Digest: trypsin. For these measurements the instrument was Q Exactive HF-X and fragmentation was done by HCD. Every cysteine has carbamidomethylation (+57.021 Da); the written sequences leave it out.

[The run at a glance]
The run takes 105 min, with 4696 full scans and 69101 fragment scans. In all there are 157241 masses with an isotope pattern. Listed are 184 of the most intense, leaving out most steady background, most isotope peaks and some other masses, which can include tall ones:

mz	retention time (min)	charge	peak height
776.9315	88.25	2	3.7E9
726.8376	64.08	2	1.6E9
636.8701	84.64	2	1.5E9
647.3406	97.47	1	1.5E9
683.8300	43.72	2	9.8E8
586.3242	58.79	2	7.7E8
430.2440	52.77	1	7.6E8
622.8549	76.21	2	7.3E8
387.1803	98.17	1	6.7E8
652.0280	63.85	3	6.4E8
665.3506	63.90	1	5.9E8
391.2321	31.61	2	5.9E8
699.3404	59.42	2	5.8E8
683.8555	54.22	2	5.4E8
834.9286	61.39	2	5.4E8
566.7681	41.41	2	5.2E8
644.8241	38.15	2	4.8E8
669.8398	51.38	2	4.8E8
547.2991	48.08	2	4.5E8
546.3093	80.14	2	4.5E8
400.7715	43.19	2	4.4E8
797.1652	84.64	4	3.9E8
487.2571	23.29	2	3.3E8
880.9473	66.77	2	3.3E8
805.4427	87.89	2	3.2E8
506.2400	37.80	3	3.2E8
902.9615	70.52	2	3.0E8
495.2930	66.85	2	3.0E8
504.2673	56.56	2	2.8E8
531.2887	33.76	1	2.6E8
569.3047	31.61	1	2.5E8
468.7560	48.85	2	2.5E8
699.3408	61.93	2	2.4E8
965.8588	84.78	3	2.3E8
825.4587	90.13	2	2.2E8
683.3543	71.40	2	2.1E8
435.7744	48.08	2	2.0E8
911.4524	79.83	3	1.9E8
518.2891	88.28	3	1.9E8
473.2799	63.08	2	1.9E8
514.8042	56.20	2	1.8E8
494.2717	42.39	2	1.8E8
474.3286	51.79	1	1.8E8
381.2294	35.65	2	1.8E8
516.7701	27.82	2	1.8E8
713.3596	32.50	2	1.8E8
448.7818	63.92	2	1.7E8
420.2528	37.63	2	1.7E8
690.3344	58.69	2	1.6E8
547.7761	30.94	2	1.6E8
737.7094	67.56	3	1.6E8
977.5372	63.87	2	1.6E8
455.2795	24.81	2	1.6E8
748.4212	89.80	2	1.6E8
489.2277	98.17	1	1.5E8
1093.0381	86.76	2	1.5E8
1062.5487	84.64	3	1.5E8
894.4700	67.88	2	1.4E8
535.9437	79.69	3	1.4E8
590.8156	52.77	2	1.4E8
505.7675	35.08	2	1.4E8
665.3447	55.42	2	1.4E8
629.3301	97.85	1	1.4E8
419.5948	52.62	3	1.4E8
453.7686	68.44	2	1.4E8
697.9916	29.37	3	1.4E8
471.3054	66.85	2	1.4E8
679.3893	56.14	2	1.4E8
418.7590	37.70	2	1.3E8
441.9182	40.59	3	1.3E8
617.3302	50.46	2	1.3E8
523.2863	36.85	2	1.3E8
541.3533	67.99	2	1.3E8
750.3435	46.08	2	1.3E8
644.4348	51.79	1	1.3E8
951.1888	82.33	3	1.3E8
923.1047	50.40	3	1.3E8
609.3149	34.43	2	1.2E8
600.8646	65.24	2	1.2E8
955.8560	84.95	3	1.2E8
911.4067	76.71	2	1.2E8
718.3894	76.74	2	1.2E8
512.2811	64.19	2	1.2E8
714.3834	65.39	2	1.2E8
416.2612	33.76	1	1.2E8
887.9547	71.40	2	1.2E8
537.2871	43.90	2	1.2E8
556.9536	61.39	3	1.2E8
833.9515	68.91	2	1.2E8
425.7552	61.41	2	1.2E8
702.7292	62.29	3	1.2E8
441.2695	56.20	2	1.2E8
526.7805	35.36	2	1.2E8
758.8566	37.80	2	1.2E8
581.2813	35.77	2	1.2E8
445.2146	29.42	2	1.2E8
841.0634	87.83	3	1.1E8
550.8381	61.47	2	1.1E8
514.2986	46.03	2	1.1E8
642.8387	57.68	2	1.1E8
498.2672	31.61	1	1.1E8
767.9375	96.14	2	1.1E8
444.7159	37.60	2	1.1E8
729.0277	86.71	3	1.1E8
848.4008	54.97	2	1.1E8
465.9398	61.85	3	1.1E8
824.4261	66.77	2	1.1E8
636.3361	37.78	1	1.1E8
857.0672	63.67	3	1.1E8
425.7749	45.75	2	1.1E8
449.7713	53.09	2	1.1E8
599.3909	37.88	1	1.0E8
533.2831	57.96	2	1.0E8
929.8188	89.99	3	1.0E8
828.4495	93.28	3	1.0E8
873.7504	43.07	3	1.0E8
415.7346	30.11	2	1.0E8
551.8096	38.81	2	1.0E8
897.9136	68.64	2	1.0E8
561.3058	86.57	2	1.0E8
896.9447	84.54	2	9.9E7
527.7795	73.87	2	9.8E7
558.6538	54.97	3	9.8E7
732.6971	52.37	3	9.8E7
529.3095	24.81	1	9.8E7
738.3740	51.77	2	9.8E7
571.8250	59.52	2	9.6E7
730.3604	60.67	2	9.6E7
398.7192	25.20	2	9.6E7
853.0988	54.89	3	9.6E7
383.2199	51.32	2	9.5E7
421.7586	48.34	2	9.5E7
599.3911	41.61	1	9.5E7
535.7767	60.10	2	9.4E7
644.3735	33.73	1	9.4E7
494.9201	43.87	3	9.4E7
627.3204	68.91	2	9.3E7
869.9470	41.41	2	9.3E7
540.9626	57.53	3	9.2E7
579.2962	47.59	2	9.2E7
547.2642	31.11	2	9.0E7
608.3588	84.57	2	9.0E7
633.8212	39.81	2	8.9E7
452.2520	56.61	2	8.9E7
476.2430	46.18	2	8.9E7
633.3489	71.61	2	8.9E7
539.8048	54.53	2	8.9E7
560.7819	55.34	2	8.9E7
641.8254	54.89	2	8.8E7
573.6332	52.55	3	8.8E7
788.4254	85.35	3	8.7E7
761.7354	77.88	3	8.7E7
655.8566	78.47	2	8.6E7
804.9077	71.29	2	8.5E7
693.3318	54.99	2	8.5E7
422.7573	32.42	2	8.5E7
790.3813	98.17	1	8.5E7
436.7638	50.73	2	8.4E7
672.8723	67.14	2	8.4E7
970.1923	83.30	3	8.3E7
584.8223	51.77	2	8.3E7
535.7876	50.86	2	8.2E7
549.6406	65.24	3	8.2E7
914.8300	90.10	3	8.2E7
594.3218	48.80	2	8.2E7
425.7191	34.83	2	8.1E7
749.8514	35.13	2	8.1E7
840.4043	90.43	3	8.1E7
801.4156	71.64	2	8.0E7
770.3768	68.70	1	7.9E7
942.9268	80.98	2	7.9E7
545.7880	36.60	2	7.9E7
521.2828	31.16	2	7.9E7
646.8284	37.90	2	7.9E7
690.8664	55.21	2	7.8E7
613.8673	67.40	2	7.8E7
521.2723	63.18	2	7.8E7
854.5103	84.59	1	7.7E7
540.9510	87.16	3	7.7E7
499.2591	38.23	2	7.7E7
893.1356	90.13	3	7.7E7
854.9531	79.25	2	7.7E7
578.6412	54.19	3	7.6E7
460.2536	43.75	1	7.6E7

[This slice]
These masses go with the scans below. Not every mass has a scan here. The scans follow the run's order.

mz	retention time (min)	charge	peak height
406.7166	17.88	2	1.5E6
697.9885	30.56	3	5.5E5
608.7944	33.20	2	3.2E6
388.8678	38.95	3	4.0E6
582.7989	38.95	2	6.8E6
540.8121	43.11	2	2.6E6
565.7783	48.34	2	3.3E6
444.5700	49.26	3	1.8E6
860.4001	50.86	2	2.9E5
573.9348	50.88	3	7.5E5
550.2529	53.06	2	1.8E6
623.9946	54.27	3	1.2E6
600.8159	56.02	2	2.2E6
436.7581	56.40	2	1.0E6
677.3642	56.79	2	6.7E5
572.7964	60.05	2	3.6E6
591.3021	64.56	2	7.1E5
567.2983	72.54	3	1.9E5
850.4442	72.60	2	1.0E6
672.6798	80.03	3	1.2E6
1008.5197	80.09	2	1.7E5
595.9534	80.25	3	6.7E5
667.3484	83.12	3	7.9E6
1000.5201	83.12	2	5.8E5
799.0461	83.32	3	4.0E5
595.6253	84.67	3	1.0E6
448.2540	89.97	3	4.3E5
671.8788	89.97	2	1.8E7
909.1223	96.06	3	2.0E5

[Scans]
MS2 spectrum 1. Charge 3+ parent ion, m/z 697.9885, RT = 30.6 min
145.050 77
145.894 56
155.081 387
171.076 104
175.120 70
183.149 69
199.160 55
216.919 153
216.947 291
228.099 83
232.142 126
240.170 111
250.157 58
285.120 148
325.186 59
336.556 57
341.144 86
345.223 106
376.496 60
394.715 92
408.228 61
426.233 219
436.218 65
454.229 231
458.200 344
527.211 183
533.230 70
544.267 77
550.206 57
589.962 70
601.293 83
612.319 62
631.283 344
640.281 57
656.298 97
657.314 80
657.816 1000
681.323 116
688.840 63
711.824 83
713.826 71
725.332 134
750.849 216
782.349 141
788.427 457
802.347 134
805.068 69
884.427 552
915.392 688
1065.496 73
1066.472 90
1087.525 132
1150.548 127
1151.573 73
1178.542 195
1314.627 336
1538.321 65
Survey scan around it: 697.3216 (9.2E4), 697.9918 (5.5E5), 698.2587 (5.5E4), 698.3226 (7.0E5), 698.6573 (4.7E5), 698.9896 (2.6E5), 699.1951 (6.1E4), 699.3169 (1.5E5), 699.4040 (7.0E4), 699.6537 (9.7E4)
Peak identities: -
Possible sequences: unassigned

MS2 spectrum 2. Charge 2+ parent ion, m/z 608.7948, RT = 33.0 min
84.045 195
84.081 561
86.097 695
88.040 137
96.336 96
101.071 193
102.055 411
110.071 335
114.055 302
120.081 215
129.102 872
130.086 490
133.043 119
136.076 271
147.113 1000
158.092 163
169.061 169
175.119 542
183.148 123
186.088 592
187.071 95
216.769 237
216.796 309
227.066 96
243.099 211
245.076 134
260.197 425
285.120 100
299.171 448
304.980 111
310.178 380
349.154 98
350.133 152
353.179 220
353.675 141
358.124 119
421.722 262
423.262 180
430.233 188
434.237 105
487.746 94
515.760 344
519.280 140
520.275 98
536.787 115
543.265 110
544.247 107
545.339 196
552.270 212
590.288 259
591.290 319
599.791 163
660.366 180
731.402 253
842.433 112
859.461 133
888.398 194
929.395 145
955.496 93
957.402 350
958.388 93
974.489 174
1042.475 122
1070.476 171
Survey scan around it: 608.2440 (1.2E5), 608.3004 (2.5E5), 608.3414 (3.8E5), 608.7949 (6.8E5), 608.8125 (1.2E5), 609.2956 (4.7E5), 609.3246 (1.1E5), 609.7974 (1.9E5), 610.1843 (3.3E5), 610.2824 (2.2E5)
Peak identities:
84.05: imm. E-H2O
84.08: imm. K-NH3
86.10: imm. L/I
88.04: imm. D
101.07: imm. Q
102.06: imm. E
114.06: b1
129.10: y1-H2O
130.09: y1-NH3
147.11: y1
243.10: b2
260.20: y2
358.12: b3
421.72: y7-NH3++
430.23: y7++
487.75: y8++
543.27: y9-H2O++
545.34: y4
552.27: y9++
599.79: p-H2O++
660.37: y5
731.40: y6
842.43: y7-NH3
859.46: y7
929.40: a8
957.40: b8
974.49: y8
1042.48: a9
1070.48: b9
Possible sequences:
* [+42.0106]-AEDQADRELK | confident, 99%

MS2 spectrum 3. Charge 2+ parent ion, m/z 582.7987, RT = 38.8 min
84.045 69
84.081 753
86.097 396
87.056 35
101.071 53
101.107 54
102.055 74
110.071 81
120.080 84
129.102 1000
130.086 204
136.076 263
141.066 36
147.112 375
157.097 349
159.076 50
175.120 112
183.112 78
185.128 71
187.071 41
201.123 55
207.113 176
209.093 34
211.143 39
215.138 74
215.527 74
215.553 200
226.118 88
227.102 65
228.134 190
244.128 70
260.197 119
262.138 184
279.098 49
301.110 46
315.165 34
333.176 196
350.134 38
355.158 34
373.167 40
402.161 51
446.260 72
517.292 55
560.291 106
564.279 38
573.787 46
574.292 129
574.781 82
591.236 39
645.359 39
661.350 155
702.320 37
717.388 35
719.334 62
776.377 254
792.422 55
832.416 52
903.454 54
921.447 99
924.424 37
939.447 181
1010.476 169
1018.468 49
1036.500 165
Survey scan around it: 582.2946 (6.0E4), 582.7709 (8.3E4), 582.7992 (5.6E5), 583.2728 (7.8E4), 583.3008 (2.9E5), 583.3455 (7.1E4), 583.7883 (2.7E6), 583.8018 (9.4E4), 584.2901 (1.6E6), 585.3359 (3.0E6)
Peak identities:
84.05: imm. E-H2O
84.08: imm. K-NH3
86.10: imm. L/I
101.07: imm. Q
101.11: a1
102.06: imm. E
120.08: imm. F
129.10: y1-H2O
130.09: y1-NH3
147.11: y1
226.12: b2-H2O
227.10: b2-NH3
244.13: b2
262.14: y2
315.17: y3-H2O
333.18: y3
355.16: b3-H2O
373.17: b3
446.26: y4
517.29: y5
573.79: p-H2O++
645.36: y6
719.33: b6
792.42: y7
832.42: b7
903.45: b8
1036.50: y9
Possible sequences:
* KDEFQAIADK | confident, 99%
Likely co-fragmented peptide: GVAYDTGGADIK, 2+, precursor 583.79. Ions: b2 157.10, b3 228.13, y2 260.20, y7 661.35, y8 776.38, y10 1010.48

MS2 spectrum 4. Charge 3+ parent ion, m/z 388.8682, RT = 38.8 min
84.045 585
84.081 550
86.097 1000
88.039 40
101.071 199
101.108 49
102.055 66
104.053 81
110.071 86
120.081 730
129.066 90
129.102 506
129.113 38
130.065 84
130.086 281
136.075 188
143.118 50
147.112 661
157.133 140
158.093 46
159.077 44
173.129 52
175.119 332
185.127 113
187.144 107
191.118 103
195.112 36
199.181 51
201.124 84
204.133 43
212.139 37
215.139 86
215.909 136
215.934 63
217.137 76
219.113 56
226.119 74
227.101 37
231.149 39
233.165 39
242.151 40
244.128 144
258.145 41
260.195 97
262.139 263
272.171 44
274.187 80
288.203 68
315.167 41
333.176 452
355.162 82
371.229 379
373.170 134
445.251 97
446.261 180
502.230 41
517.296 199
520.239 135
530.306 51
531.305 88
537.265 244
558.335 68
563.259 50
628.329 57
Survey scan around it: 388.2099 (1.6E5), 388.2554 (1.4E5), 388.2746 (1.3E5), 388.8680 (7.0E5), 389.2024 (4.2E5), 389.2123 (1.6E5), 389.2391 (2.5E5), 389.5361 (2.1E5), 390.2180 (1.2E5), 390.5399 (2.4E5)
Same neutral mass as scan 3, at another charge and at about the same time. Recurring here: scan 3's b2, b3, y1, y2, y3, y4 and y5.
Peak identities:
84.05: imm. E-H2O
84.08: imm. K-NH3
86.10: imm. L/I
88.04: imm. D
101.07: imm. Q
101.11: a1
102.06: imm. E
120.08: imm. F
129.10: y1-H2O
130.09: y1-NH3
147.11: y1
157.13: internal-AI-CO
185.13: internal-AI
226.12: b2-H2O
227.10: b2-NH3
244.13: b2
262.14: y2
315.17: y3-H2O
333.18: y3
355.16: b3-H2O
373.17: b3
446.26: y4
502.23: b4-H2O
517.30: y5
520.24: b4
628.33: y6-NH3
Possible sequences:
* KDEFQAIADK | confident, 99%

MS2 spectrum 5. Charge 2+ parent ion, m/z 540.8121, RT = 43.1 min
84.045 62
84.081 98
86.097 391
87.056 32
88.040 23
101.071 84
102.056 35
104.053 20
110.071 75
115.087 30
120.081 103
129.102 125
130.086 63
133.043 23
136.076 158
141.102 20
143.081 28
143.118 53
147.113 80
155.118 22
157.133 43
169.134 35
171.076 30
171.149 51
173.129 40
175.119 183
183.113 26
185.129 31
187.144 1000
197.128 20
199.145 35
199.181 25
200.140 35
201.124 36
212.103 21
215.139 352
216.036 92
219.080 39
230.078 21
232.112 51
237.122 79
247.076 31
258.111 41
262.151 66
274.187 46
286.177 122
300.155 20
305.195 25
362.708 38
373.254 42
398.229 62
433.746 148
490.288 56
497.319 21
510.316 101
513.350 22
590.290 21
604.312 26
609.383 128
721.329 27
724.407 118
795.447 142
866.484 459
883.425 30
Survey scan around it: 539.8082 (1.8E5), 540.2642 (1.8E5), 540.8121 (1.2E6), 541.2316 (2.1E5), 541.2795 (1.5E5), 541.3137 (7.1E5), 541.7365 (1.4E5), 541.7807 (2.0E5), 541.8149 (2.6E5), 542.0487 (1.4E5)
Peak identities: -
Possible sequences: none found

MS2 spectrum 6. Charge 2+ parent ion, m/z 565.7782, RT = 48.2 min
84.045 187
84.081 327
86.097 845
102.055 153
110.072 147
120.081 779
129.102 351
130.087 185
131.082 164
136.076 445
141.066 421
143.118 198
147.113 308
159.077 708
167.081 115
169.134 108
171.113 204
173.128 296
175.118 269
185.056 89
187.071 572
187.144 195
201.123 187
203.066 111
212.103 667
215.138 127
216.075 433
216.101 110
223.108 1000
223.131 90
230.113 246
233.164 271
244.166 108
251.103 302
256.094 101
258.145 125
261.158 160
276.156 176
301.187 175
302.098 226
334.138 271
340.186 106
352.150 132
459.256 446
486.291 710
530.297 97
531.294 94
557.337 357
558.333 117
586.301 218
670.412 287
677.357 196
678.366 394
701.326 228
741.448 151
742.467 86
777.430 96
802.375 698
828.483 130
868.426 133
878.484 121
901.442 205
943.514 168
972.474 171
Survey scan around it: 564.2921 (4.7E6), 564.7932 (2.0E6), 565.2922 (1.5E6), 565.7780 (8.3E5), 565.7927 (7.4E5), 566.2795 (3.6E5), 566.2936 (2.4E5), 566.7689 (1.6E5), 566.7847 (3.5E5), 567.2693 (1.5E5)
Peak identities:
120.08: imm. F
131.08: a2
136.08: imm. Y
141.07: b2-H2O
159.08: b2
175.12: y1
212.10: b3-H2O
230.11: b3
258.15: internal-SAV
586.30: y4
701.33: y5
802.38: y6
901.44: y7
972.47: y8
Possible sequences:
* ASAVTDFYTR | confident, 99%

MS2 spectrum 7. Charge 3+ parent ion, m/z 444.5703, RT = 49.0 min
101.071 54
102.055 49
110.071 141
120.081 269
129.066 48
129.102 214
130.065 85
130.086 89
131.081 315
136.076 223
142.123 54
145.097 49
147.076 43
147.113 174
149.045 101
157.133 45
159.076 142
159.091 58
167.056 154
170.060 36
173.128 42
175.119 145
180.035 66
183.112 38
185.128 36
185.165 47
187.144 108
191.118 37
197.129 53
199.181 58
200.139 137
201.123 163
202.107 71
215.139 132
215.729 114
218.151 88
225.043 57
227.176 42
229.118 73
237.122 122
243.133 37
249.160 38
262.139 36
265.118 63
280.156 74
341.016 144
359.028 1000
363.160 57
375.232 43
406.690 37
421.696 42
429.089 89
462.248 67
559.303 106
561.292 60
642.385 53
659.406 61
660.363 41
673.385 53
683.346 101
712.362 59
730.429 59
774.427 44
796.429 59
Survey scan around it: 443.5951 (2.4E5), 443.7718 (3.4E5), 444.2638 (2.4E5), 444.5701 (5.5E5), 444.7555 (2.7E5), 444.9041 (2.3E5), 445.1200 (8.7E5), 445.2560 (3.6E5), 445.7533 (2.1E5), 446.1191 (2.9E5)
Peak identities:
110.07: imm. H
129.10: y1-H2O
130.09: y1-NH3
131.08: y2++
136.08: imm. Y
147.11: y1
159.08: b2
683.35: y6
796.43: y7
Possible sequences:
* SALTYIGHDINK | fairly confident, 90%

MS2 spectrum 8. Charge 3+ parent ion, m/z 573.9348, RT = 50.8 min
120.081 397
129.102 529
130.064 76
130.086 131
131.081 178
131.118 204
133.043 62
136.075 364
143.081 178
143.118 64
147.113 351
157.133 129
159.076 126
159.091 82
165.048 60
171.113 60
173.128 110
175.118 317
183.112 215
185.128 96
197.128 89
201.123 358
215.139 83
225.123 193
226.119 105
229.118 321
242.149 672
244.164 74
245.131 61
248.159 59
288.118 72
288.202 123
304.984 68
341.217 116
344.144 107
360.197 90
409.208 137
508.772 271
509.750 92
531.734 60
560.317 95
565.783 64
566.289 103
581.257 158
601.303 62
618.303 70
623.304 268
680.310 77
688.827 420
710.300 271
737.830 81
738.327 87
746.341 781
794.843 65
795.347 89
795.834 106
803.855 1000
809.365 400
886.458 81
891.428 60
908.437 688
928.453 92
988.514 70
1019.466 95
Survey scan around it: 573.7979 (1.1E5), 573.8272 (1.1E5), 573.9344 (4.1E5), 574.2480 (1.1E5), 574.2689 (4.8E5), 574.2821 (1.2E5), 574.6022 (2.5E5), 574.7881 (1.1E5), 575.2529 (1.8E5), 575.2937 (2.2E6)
Peak identities:
159.09: imm. W
175.12: y1
201.12: a2
229.12: b2
344.14: b3
360.20: y3
508.77: y8++
560.32: y5
566.29: y9++
623.30: y10++
680.31: y11-NH3++
688.83: y11++
737.83: b12++
738.33: b12++ 13C
746.34: y12++
794.84: y13-H2O++
795.35: y13-NH3++
803.86: y13++
Possible sequences:
* LDDMNDRWNSLNAR | confident, 99%

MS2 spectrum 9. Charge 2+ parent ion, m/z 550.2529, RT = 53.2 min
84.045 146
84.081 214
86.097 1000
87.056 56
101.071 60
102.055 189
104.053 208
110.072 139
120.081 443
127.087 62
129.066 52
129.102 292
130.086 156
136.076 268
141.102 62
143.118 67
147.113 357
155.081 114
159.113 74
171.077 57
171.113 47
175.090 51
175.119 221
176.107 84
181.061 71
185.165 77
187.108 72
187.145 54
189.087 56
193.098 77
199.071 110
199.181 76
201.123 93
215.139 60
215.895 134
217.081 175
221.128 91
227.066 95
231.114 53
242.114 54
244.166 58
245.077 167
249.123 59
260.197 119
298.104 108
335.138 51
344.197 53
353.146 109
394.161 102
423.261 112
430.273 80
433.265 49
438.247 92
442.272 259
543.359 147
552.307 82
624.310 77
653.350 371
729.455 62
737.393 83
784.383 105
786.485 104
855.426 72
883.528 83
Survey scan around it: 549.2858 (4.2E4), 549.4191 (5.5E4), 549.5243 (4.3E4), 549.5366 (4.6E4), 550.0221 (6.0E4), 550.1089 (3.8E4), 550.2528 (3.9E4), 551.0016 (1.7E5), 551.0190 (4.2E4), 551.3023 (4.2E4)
Peak identities:
84.05: imm. E-H2O
84.08: imm. K-NH3
86.10: imm. L/I
102.06: a1
104.05: imm. M
129.10: y1-H2O
130.09: y1-NH3
136.08: imm. Y
147.11: y1
217.08: a2
227.07: b2-H2O
245.08: b2
260.20: y2
298.10: b3-H2O
394.16: internal-TEY
423.26: y3
552.31: y4
653.35: y5
784.38: y6
855.43: y7
Possible sequences:
* EDAMTEYLK | confident, 99%

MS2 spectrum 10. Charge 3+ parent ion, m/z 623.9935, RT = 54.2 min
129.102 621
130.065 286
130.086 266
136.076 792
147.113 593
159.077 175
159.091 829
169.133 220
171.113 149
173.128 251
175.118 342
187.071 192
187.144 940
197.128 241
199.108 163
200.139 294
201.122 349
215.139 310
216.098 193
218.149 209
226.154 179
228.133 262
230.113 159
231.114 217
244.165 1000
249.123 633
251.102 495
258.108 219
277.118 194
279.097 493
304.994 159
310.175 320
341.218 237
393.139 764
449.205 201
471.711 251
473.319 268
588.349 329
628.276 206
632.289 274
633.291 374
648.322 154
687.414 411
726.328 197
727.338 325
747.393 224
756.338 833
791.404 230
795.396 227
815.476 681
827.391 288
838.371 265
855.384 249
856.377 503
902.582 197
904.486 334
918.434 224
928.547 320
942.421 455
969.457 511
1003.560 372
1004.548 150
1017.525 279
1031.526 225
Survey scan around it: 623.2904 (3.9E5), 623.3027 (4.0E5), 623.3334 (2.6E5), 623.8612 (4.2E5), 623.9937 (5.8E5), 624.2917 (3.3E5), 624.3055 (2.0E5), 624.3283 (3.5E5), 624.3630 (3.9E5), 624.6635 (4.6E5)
Peak identities:
129.10: y1-H2O
130.09: y1-NH3
147.11: y1
159.09: imm. W
341.22: internal-IQV
471.71: b7++
473.32: y4
588.35: y5
628.28: b5
687.41: y6
756.34: b6
791.40: y13-H2O++
815.48: y7
928.55: y8
942.42: b7
Possible sequences:
* RNDQNQWIQVDLGRK | confident, 99%

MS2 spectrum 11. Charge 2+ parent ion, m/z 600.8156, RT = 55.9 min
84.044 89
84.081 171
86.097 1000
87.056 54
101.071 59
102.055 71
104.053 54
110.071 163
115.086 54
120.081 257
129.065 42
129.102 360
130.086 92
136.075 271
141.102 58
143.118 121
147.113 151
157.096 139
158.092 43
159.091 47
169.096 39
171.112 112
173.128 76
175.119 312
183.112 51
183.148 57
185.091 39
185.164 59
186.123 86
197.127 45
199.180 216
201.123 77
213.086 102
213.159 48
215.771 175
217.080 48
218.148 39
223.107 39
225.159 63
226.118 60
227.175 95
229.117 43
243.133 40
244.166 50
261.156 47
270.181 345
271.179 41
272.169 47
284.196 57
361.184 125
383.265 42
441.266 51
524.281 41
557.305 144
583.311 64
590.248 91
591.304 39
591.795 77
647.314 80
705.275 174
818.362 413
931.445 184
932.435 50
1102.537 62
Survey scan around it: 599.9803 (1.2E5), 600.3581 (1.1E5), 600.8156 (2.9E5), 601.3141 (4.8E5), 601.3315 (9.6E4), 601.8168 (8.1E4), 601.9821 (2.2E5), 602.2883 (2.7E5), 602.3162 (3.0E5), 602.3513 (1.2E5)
Peak identities:
84.04: imm. E-H2O
86.10: imm. L/I
87.06: imm. N
102.06: imm. E
129.10: a2
157.10: b2
158.09: y1-NH3
175.12: y1
185.16: internal-VL-CO
199.18: internal-LI-CO
201.12: internal-LD-CO
213.16: internal-VL
227.18: internal-LI
229.12: internal-LD
270.18: b3
361.18: y3
383.27: b4
590.25: y5
705.28: y6
818.36: y7
931.45: y8
Possible sequences:
* GVLILDNDGER | confident, 99%

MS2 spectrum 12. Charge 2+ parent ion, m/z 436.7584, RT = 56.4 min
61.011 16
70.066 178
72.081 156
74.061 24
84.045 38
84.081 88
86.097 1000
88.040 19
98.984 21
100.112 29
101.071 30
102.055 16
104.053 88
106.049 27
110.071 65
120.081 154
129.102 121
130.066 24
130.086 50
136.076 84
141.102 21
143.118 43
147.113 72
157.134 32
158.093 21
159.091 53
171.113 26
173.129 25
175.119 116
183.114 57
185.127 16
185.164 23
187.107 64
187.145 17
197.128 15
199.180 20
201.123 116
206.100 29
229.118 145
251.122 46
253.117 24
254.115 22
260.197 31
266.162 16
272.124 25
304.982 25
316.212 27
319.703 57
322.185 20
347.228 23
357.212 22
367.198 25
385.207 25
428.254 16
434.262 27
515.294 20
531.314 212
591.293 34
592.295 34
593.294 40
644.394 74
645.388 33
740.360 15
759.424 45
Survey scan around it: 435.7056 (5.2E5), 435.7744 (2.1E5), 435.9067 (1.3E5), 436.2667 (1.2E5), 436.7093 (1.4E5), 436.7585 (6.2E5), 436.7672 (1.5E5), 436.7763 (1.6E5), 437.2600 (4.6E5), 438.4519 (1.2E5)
Peak identities:
70.07: imm. P
84.08: imm. K-NH3
86.10: imm. L/I
88.04: imm. D
129.10: y1-H2O
130.09: y1-NH3
147.11: y1
201.12: a2
229.12: b2
254.12: internal-PSS-H2O
260.20: y2
266.16: y5++
272.12: internal-PSS
347.23: y3
385.21: internal-LPSS
434.26: y4
531.31: y5
644.39: y6
759.42: y7
Possible sequences:
* LDLPSSLK | confident, 98%

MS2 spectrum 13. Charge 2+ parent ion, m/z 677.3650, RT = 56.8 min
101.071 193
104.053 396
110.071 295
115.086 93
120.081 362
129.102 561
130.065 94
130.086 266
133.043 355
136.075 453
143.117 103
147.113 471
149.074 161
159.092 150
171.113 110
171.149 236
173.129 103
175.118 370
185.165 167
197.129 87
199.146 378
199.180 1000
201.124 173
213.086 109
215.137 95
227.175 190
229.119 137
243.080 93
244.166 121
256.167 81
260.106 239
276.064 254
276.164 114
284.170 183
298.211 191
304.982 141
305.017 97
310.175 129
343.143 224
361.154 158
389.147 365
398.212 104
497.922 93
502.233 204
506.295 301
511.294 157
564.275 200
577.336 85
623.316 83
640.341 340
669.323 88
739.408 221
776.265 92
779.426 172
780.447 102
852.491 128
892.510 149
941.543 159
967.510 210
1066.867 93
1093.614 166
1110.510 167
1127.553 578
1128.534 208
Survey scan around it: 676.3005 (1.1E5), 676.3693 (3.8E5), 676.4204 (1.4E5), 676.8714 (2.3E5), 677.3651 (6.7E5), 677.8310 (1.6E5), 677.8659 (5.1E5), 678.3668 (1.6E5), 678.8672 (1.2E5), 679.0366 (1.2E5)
Peak identities:
110.07: imm. H
129.10: y1-H2O
130.09: y1-NH3
133.04: imm. C(cam)
147.11: y1
199.18: a2
227.18: b2
284.17: y2
389.15: internal-ICD
398.21: y3
502.23: b4
511.29: y4
564.28: y9++
623.32: y5-NH3
640.34: y5
739.41: y6
852.49: y7
967.51: y8
1110.51: y9-NH3
1127.55: y9
Possible sequences:
* IICDLVELNHK | confident, 99%

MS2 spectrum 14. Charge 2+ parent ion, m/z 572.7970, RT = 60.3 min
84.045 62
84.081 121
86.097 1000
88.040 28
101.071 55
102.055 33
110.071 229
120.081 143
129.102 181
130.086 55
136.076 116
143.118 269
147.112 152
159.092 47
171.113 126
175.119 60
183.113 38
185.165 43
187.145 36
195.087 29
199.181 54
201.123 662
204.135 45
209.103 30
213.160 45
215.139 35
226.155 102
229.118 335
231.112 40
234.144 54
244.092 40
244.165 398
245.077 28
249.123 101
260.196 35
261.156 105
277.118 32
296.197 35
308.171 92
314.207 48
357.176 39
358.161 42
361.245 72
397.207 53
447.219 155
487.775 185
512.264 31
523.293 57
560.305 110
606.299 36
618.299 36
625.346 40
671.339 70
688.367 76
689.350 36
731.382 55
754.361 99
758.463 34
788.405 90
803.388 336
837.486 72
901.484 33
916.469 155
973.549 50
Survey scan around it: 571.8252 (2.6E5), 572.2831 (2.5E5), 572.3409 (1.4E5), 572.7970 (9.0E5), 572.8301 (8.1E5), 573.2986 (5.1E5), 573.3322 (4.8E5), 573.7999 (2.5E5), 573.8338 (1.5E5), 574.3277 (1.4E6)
Peak identities:
84.05: imm. E-H2O
84.08: imm. K-NH3
86.10: imm. L/I
88.04: a1
101.07: imm. Q
102.06: imm. E
129.10: y1-H2O
130.09: y1-NH3
143.12: internal-LG-CO
147.11: y1
171.11: internal-LG
201.12: a2
204.14: y2
229.12: b2
244.09: internal-DQ
261.16: y3
314.21: a3
357.18: internal-IDQ
447.22: y5
560.31: y6
671.34: y7-NH3
688.37: y7
803.39: y8
916.47: y9
Possible sequences:
* DLIDQLGEGGK | confident, 99%

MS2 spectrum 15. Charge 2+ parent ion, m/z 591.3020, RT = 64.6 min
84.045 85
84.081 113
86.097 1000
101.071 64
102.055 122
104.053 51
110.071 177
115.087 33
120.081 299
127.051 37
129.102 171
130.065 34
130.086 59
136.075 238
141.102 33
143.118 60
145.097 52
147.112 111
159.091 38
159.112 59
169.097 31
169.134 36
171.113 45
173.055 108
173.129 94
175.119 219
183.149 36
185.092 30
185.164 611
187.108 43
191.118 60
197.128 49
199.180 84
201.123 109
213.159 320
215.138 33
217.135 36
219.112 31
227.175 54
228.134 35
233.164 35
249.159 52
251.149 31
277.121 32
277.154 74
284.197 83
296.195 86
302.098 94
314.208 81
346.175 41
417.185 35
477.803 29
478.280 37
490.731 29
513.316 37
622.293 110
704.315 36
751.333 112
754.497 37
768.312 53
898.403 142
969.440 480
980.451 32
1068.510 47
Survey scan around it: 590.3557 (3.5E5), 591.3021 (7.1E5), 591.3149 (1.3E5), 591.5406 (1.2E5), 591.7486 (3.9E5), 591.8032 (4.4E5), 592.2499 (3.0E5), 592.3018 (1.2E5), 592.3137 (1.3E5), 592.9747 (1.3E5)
Peak identities:
84.05: imm. E-H2O
86.10: imm. L/I
102.06: imm. E
120.08: imm. F
143.12: internal-VA-CO
171.11: internal-VA
175.12: y1
185.16: a2
191.12: internal-AF-CO
213.16: b2
219.11: internal-AF
284.20: b3
622.29: y5
751.33: y6
898.40: y7
969.44: y8
1068.51: y9
Possible sequences:
* IVAFENAFDR | confident, 99%

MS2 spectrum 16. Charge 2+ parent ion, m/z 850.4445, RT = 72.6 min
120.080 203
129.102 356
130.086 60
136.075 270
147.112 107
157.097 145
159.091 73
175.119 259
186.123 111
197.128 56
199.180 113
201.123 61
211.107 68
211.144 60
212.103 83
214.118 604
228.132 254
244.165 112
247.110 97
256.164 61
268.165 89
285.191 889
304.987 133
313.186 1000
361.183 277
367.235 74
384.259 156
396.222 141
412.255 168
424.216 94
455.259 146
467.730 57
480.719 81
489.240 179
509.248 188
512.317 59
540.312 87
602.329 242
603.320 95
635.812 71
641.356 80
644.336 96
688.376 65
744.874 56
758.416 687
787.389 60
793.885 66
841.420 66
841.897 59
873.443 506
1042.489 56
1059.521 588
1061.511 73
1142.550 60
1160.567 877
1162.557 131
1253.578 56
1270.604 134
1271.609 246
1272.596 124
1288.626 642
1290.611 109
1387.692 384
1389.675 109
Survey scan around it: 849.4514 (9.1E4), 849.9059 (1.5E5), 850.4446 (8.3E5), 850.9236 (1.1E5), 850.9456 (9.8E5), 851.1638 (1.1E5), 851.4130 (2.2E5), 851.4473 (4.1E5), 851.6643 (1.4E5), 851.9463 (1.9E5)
Peak identities:
129.10: a2
157.10: b2
159.09: imm. W
175.12: y1
186.12: a3
214.12: b3
228.13: internal-VQ
256.16: internal-GVV
285.19: a4
313.19: b4
361.18: y3
384.26: a5
412.26: b5
489.24: y4
512.32: a6
540.31: b6
602.33: y5
635.81: y11-H2O++
641.36: b7
758.42: y7
873.44: y8
1042.49: y9-NH3
1059.52: y9
1142.55: y10-H2O
1160.57: y10
1270.60: y11-H2O
1271.61: y11-NH3
1288.63: y11
1387.69: y12
Possible sequences:
* VGGVVQTWDGVLQGER | confident, 99%

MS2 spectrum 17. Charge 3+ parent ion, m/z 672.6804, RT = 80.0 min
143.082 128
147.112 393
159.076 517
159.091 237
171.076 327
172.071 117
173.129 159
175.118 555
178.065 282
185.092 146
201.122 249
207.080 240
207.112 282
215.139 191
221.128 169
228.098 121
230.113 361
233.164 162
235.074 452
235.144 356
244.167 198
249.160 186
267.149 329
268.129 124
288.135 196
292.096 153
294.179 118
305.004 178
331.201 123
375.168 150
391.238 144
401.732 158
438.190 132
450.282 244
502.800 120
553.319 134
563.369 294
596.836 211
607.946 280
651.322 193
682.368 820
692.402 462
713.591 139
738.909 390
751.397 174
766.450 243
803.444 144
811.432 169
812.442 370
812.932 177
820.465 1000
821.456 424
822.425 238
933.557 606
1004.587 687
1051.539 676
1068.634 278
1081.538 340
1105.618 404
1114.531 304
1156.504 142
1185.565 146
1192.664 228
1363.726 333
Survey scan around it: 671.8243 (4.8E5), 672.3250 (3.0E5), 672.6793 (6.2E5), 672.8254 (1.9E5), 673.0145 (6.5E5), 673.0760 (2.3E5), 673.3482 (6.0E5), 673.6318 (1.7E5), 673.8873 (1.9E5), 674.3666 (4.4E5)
Peak identities:
159.08: internal-GT
171.08: b2-CH4SO
172.07: internal-GN
175.12: y1
207.08: a2
228.10: b3-CH4SO
235.07: b2
292.10: b3
401.73: y6-H2O++
450.28: y3
502.80: y8++
553.32: y9++
563.37: y4
596.84: y10++
682.37: y12++
692.40: y5
738.91: y13++
803.44: y6-NH3
812.44: y14++
820.47: y6
933.56: y7
1004.59: y8
1192.66: y10
1363.73: y12
Possible sequences:
* M[+15.9949]SGTFIGNSTAIQELFKR | confident, 99%

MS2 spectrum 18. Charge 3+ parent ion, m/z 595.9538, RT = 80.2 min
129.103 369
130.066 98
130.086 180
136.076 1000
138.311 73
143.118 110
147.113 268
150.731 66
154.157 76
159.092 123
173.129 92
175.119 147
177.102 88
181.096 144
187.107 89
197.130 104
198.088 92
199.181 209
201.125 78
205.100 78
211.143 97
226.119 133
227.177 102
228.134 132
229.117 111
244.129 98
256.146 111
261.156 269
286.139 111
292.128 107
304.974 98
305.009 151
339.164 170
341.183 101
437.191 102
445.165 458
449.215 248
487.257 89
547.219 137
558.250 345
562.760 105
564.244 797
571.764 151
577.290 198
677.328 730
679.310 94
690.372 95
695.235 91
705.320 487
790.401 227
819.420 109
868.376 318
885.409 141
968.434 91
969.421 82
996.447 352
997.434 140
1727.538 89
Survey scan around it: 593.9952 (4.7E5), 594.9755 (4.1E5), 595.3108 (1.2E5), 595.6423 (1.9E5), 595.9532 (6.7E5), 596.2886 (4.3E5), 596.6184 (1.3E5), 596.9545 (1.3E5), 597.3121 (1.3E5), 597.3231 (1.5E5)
Peak identities:
129.10: y1-H2O
130.09: y1-NH3
136.08: imm. Y
147.11: y1
199.18: internal-IL-CO
201.13: internal-LN[+0.9840]-CO
227.18: internal-IL
229.12: internal-LN[+0.9840]
244.13: y2-NH3
261.16: y2
286.14: internal-LN[+0.9840]G
292.13: internal-YQ
339.16: y6++
445.17: b3
449.22: y4
547.22: y5-NH3
558.25: b4
564.24: y5
677.33: y6
705.32: b5
790.40: y7
868.38: b6
996.45: b7
Possible sequences:
* CFHIFYQILN[+0.9840]GMNK | confident, 99%

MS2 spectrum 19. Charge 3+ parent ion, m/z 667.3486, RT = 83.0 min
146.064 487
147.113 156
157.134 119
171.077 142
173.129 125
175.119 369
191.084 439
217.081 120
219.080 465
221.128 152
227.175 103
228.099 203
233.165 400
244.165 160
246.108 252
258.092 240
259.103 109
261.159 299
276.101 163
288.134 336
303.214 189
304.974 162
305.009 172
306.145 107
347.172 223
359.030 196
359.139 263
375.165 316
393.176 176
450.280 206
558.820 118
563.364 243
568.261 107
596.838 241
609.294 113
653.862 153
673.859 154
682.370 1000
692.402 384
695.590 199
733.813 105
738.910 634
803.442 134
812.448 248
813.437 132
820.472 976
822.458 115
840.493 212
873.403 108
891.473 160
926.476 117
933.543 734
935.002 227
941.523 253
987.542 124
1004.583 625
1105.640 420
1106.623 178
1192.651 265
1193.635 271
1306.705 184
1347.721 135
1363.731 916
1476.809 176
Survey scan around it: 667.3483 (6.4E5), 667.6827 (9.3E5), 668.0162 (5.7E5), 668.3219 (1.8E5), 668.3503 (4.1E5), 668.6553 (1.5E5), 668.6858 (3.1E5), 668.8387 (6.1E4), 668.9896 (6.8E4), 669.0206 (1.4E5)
Relative to scan 17, the neutral mass is about 16.00 Da lighter. Shared peaks include that scan's y7, y8, y10, y10++, y12, y12++, y13++ and y14++. Shifted by that mass: scan 17's b2 to 219.08, b3 to 276.10.
Peak identities:
175.12: y1
191.08: a2
219.08: b2
228.10: internal-SGT-H2O
233.17: internal-FI-CO
246.11: internal-SGT
258.09: b3-H2O
259.10: internal-GNS
261.16: internal-FI
276.10: b3
288.13: internal-GTF-H2O
303.21: y2
306.15: internal-GTF
359.14: b4-H2O
393.18: internal-SGTF
450.28: y3
563.36: y4
596.84: y10++
653.86: y11++
673.86: y12-NH3++
682.37: y12++
692.40: y5
738.91: y13++
803.44: y6-NH3
812.45: y14++
820.47: y6
891.47: y16++
926.48: y17-NH3++
933.54: y7
935.00: y17++
1004.58: y8
1105.64: y9
1192.65: y10
1306.71: y11
1363.73: y12
1476.81: y13
Possible sequences:
* MSGTFIGNSTAIQELFKR | confident, 99%

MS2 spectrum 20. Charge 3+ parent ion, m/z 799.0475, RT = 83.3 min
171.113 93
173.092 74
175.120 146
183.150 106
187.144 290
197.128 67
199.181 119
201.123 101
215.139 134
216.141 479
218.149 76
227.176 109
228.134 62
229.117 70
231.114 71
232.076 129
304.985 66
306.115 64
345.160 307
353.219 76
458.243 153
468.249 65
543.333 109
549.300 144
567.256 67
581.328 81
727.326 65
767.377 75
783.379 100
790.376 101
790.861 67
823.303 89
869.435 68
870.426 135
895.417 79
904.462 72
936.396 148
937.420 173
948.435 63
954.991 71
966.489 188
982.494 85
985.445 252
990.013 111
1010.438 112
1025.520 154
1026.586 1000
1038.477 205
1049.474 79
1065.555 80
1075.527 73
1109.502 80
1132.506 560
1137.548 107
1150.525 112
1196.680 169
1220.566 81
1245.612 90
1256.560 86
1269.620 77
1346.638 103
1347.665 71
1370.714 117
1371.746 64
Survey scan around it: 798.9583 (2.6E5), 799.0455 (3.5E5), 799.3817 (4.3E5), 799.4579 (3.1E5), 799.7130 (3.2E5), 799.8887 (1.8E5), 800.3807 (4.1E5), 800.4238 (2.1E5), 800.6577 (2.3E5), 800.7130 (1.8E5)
Peak identities:
201.12: y2-NH3
218.15: y2
468.25: y4
567.26: b10-NH3++
581.33: y5
783.38: y7
823.30: b7
870.43: y8
936.40: b8
985.45: y9
1049.47: b9
1132.51: y10
1150.53: b10
1245.61: y11
1346.64: y12
Possible sequences:
* YKDEDGDLITIFDSSDLSYAK | confident, 99%

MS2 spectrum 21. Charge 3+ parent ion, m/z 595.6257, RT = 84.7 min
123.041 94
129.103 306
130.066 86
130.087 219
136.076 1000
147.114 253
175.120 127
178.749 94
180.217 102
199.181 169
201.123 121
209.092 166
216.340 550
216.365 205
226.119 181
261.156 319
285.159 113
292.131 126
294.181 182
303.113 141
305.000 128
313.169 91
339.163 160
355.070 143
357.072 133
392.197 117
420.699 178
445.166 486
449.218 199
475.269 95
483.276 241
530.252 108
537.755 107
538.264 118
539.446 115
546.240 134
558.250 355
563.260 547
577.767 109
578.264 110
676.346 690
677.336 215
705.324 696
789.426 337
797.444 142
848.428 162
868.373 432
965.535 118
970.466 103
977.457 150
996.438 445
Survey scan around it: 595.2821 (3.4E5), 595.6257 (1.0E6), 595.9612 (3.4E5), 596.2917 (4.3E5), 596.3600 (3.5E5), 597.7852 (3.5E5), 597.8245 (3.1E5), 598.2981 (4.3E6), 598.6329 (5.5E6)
Relative to scan 18, this peptide measures about 0.98 Da lighter. Recurring here: scan 18's b3, b4, b5, b7, y1, y2 and y4. Shifted by that mass: that scan's y5 to 563.26, y6 to 676.35, y7 to 789.43.
Peak identities:
129.10: y1-H2O
130.09: y1-NH3
136.08: imm. Y
147.11: y1
261.16: y2
292.13: internal-YQ
303.11: internal-NGM
392.20: y3
445.17: b3
449.22: y4
530.25: a4
546.24: y5-NH3
558.25: b4
563.26: y5
676.35: y6
705.32: b5
789.43: y7
996.44: b7
Possible sequences:
* CFHIFYQILNGMNK | confident, 99%

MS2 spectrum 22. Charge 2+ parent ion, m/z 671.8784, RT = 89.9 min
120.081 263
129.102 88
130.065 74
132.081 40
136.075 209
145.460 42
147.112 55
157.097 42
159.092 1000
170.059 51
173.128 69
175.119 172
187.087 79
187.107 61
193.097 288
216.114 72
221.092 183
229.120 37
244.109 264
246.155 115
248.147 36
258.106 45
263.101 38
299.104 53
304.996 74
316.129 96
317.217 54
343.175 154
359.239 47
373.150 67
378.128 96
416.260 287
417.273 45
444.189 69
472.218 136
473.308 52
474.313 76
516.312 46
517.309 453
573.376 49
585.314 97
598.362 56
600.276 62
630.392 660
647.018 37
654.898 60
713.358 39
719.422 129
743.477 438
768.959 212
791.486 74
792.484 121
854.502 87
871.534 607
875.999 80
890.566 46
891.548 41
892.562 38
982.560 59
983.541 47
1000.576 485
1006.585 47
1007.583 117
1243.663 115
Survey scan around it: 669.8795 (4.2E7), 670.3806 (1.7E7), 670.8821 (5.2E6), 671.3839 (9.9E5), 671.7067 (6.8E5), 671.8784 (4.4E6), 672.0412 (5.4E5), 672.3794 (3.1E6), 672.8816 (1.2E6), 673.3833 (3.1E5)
Peak identities:
129.10: a2
157.10: b2
159.09: imm. W
175.12: y1
216.11: internal-GW-CO
244.11: internal-GW
246.16: y2
258.11: internal-EQ
316.13: internal-WE
343.18: b3
359.24: y3
373.15: internal-GWE
416.26: y4
444.19: internal-WEQ
472.22: b4
517.31: y5
585.31: y10-NH3++
600.28: b5
630.39: y6
713.36: b6
743.48: y7
854.50: y8-NH3
871.53: y8
982.56: y9-H2O
983.54: y9-NH3
1000.58: y9
Possible sequences:
* VGWEQLLTGIAR | confident, 99%

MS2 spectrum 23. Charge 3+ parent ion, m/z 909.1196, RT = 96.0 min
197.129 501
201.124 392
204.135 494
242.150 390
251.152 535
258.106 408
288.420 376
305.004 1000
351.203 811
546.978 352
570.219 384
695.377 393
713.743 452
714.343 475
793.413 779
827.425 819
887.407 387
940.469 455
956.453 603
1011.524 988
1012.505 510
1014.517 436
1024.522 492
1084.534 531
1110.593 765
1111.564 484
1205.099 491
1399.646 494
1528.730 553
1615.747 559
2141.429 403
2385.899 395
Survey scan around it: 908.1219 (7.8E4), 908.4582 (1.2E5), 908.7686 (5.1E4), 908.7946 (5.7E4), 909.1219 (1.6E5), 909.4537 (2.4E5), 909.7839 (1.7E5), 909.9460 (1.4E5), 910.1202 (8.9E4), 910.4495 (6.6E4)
Peak identities:
201.12: internal-IS
204.14: y2
242.15: internal-IQ
251.15: b2
258.11: internal-QE
351.20: y3
714.34: y6
793.41: b7
827.43: y7
1011.52: b9
1084.53: y9
1110.59: b10
1528.73: b14
1615.75: y14
Possible sequences:
* LHISNLDFAVSESDIQELFSEFGK | fairly confident, 90%

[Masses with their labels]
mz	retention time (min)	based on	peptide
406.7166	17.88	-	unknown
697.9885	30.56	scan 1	unknown
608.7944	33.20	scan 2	[+42.0106]-AEDQADRELK
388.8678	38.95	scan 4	KDEFQAIADK
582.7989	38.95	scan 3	KDEFQAIADK
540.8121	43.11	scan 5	unknown
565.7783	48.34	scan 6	ASAVTDFYTR
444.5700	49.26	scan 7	SALTYIGHDINK
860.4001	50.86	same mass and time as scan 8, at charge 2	LDDMNDRWNSLNAR
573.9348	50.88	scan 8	LDDMNDRWNSLNAR
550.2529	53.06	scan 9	EDAMTEYLK
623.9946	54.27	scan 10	RNDQNQWIQVDLGRK
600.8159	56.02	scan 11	GVLILDNDGER
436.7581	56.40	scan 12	LDLPSSLK
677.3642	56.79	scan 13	IICDLVELNHK
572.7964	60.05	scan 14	DLIDQLGEGGK
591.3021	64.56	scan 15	IVAFENAFDR
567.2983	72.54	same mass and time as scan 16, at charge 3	VGGVVQTWDGVLQGER
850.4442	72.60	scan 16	VGGVVQTWDGVLQGER
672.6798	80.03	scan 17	M[+15.9949]SGTFIGNSTAIQELFKR
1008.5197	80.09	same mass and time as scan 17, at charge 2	M[+15.9949]SGTFIGNSTAIQELFKR
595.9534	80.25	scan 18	CFHIFYQILN[+0.9840]GMNK
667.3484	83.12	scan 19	MSGTFIGNSTAIQELFKR
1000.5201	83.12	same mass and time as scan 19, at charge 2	MSGTFIGNSTAIQELFKR
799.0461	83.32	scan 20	YKDEDGDLITIFDSSDLSYAK
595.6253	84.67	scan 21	CFHIFYQILNGMNK
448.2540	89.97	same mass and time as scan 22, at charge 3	VGWEQLLTGIAR
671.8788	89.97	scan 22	VGWEQLLTGIAR
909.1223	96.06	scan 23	LHISNLDFAVSESDIQELFSEFGK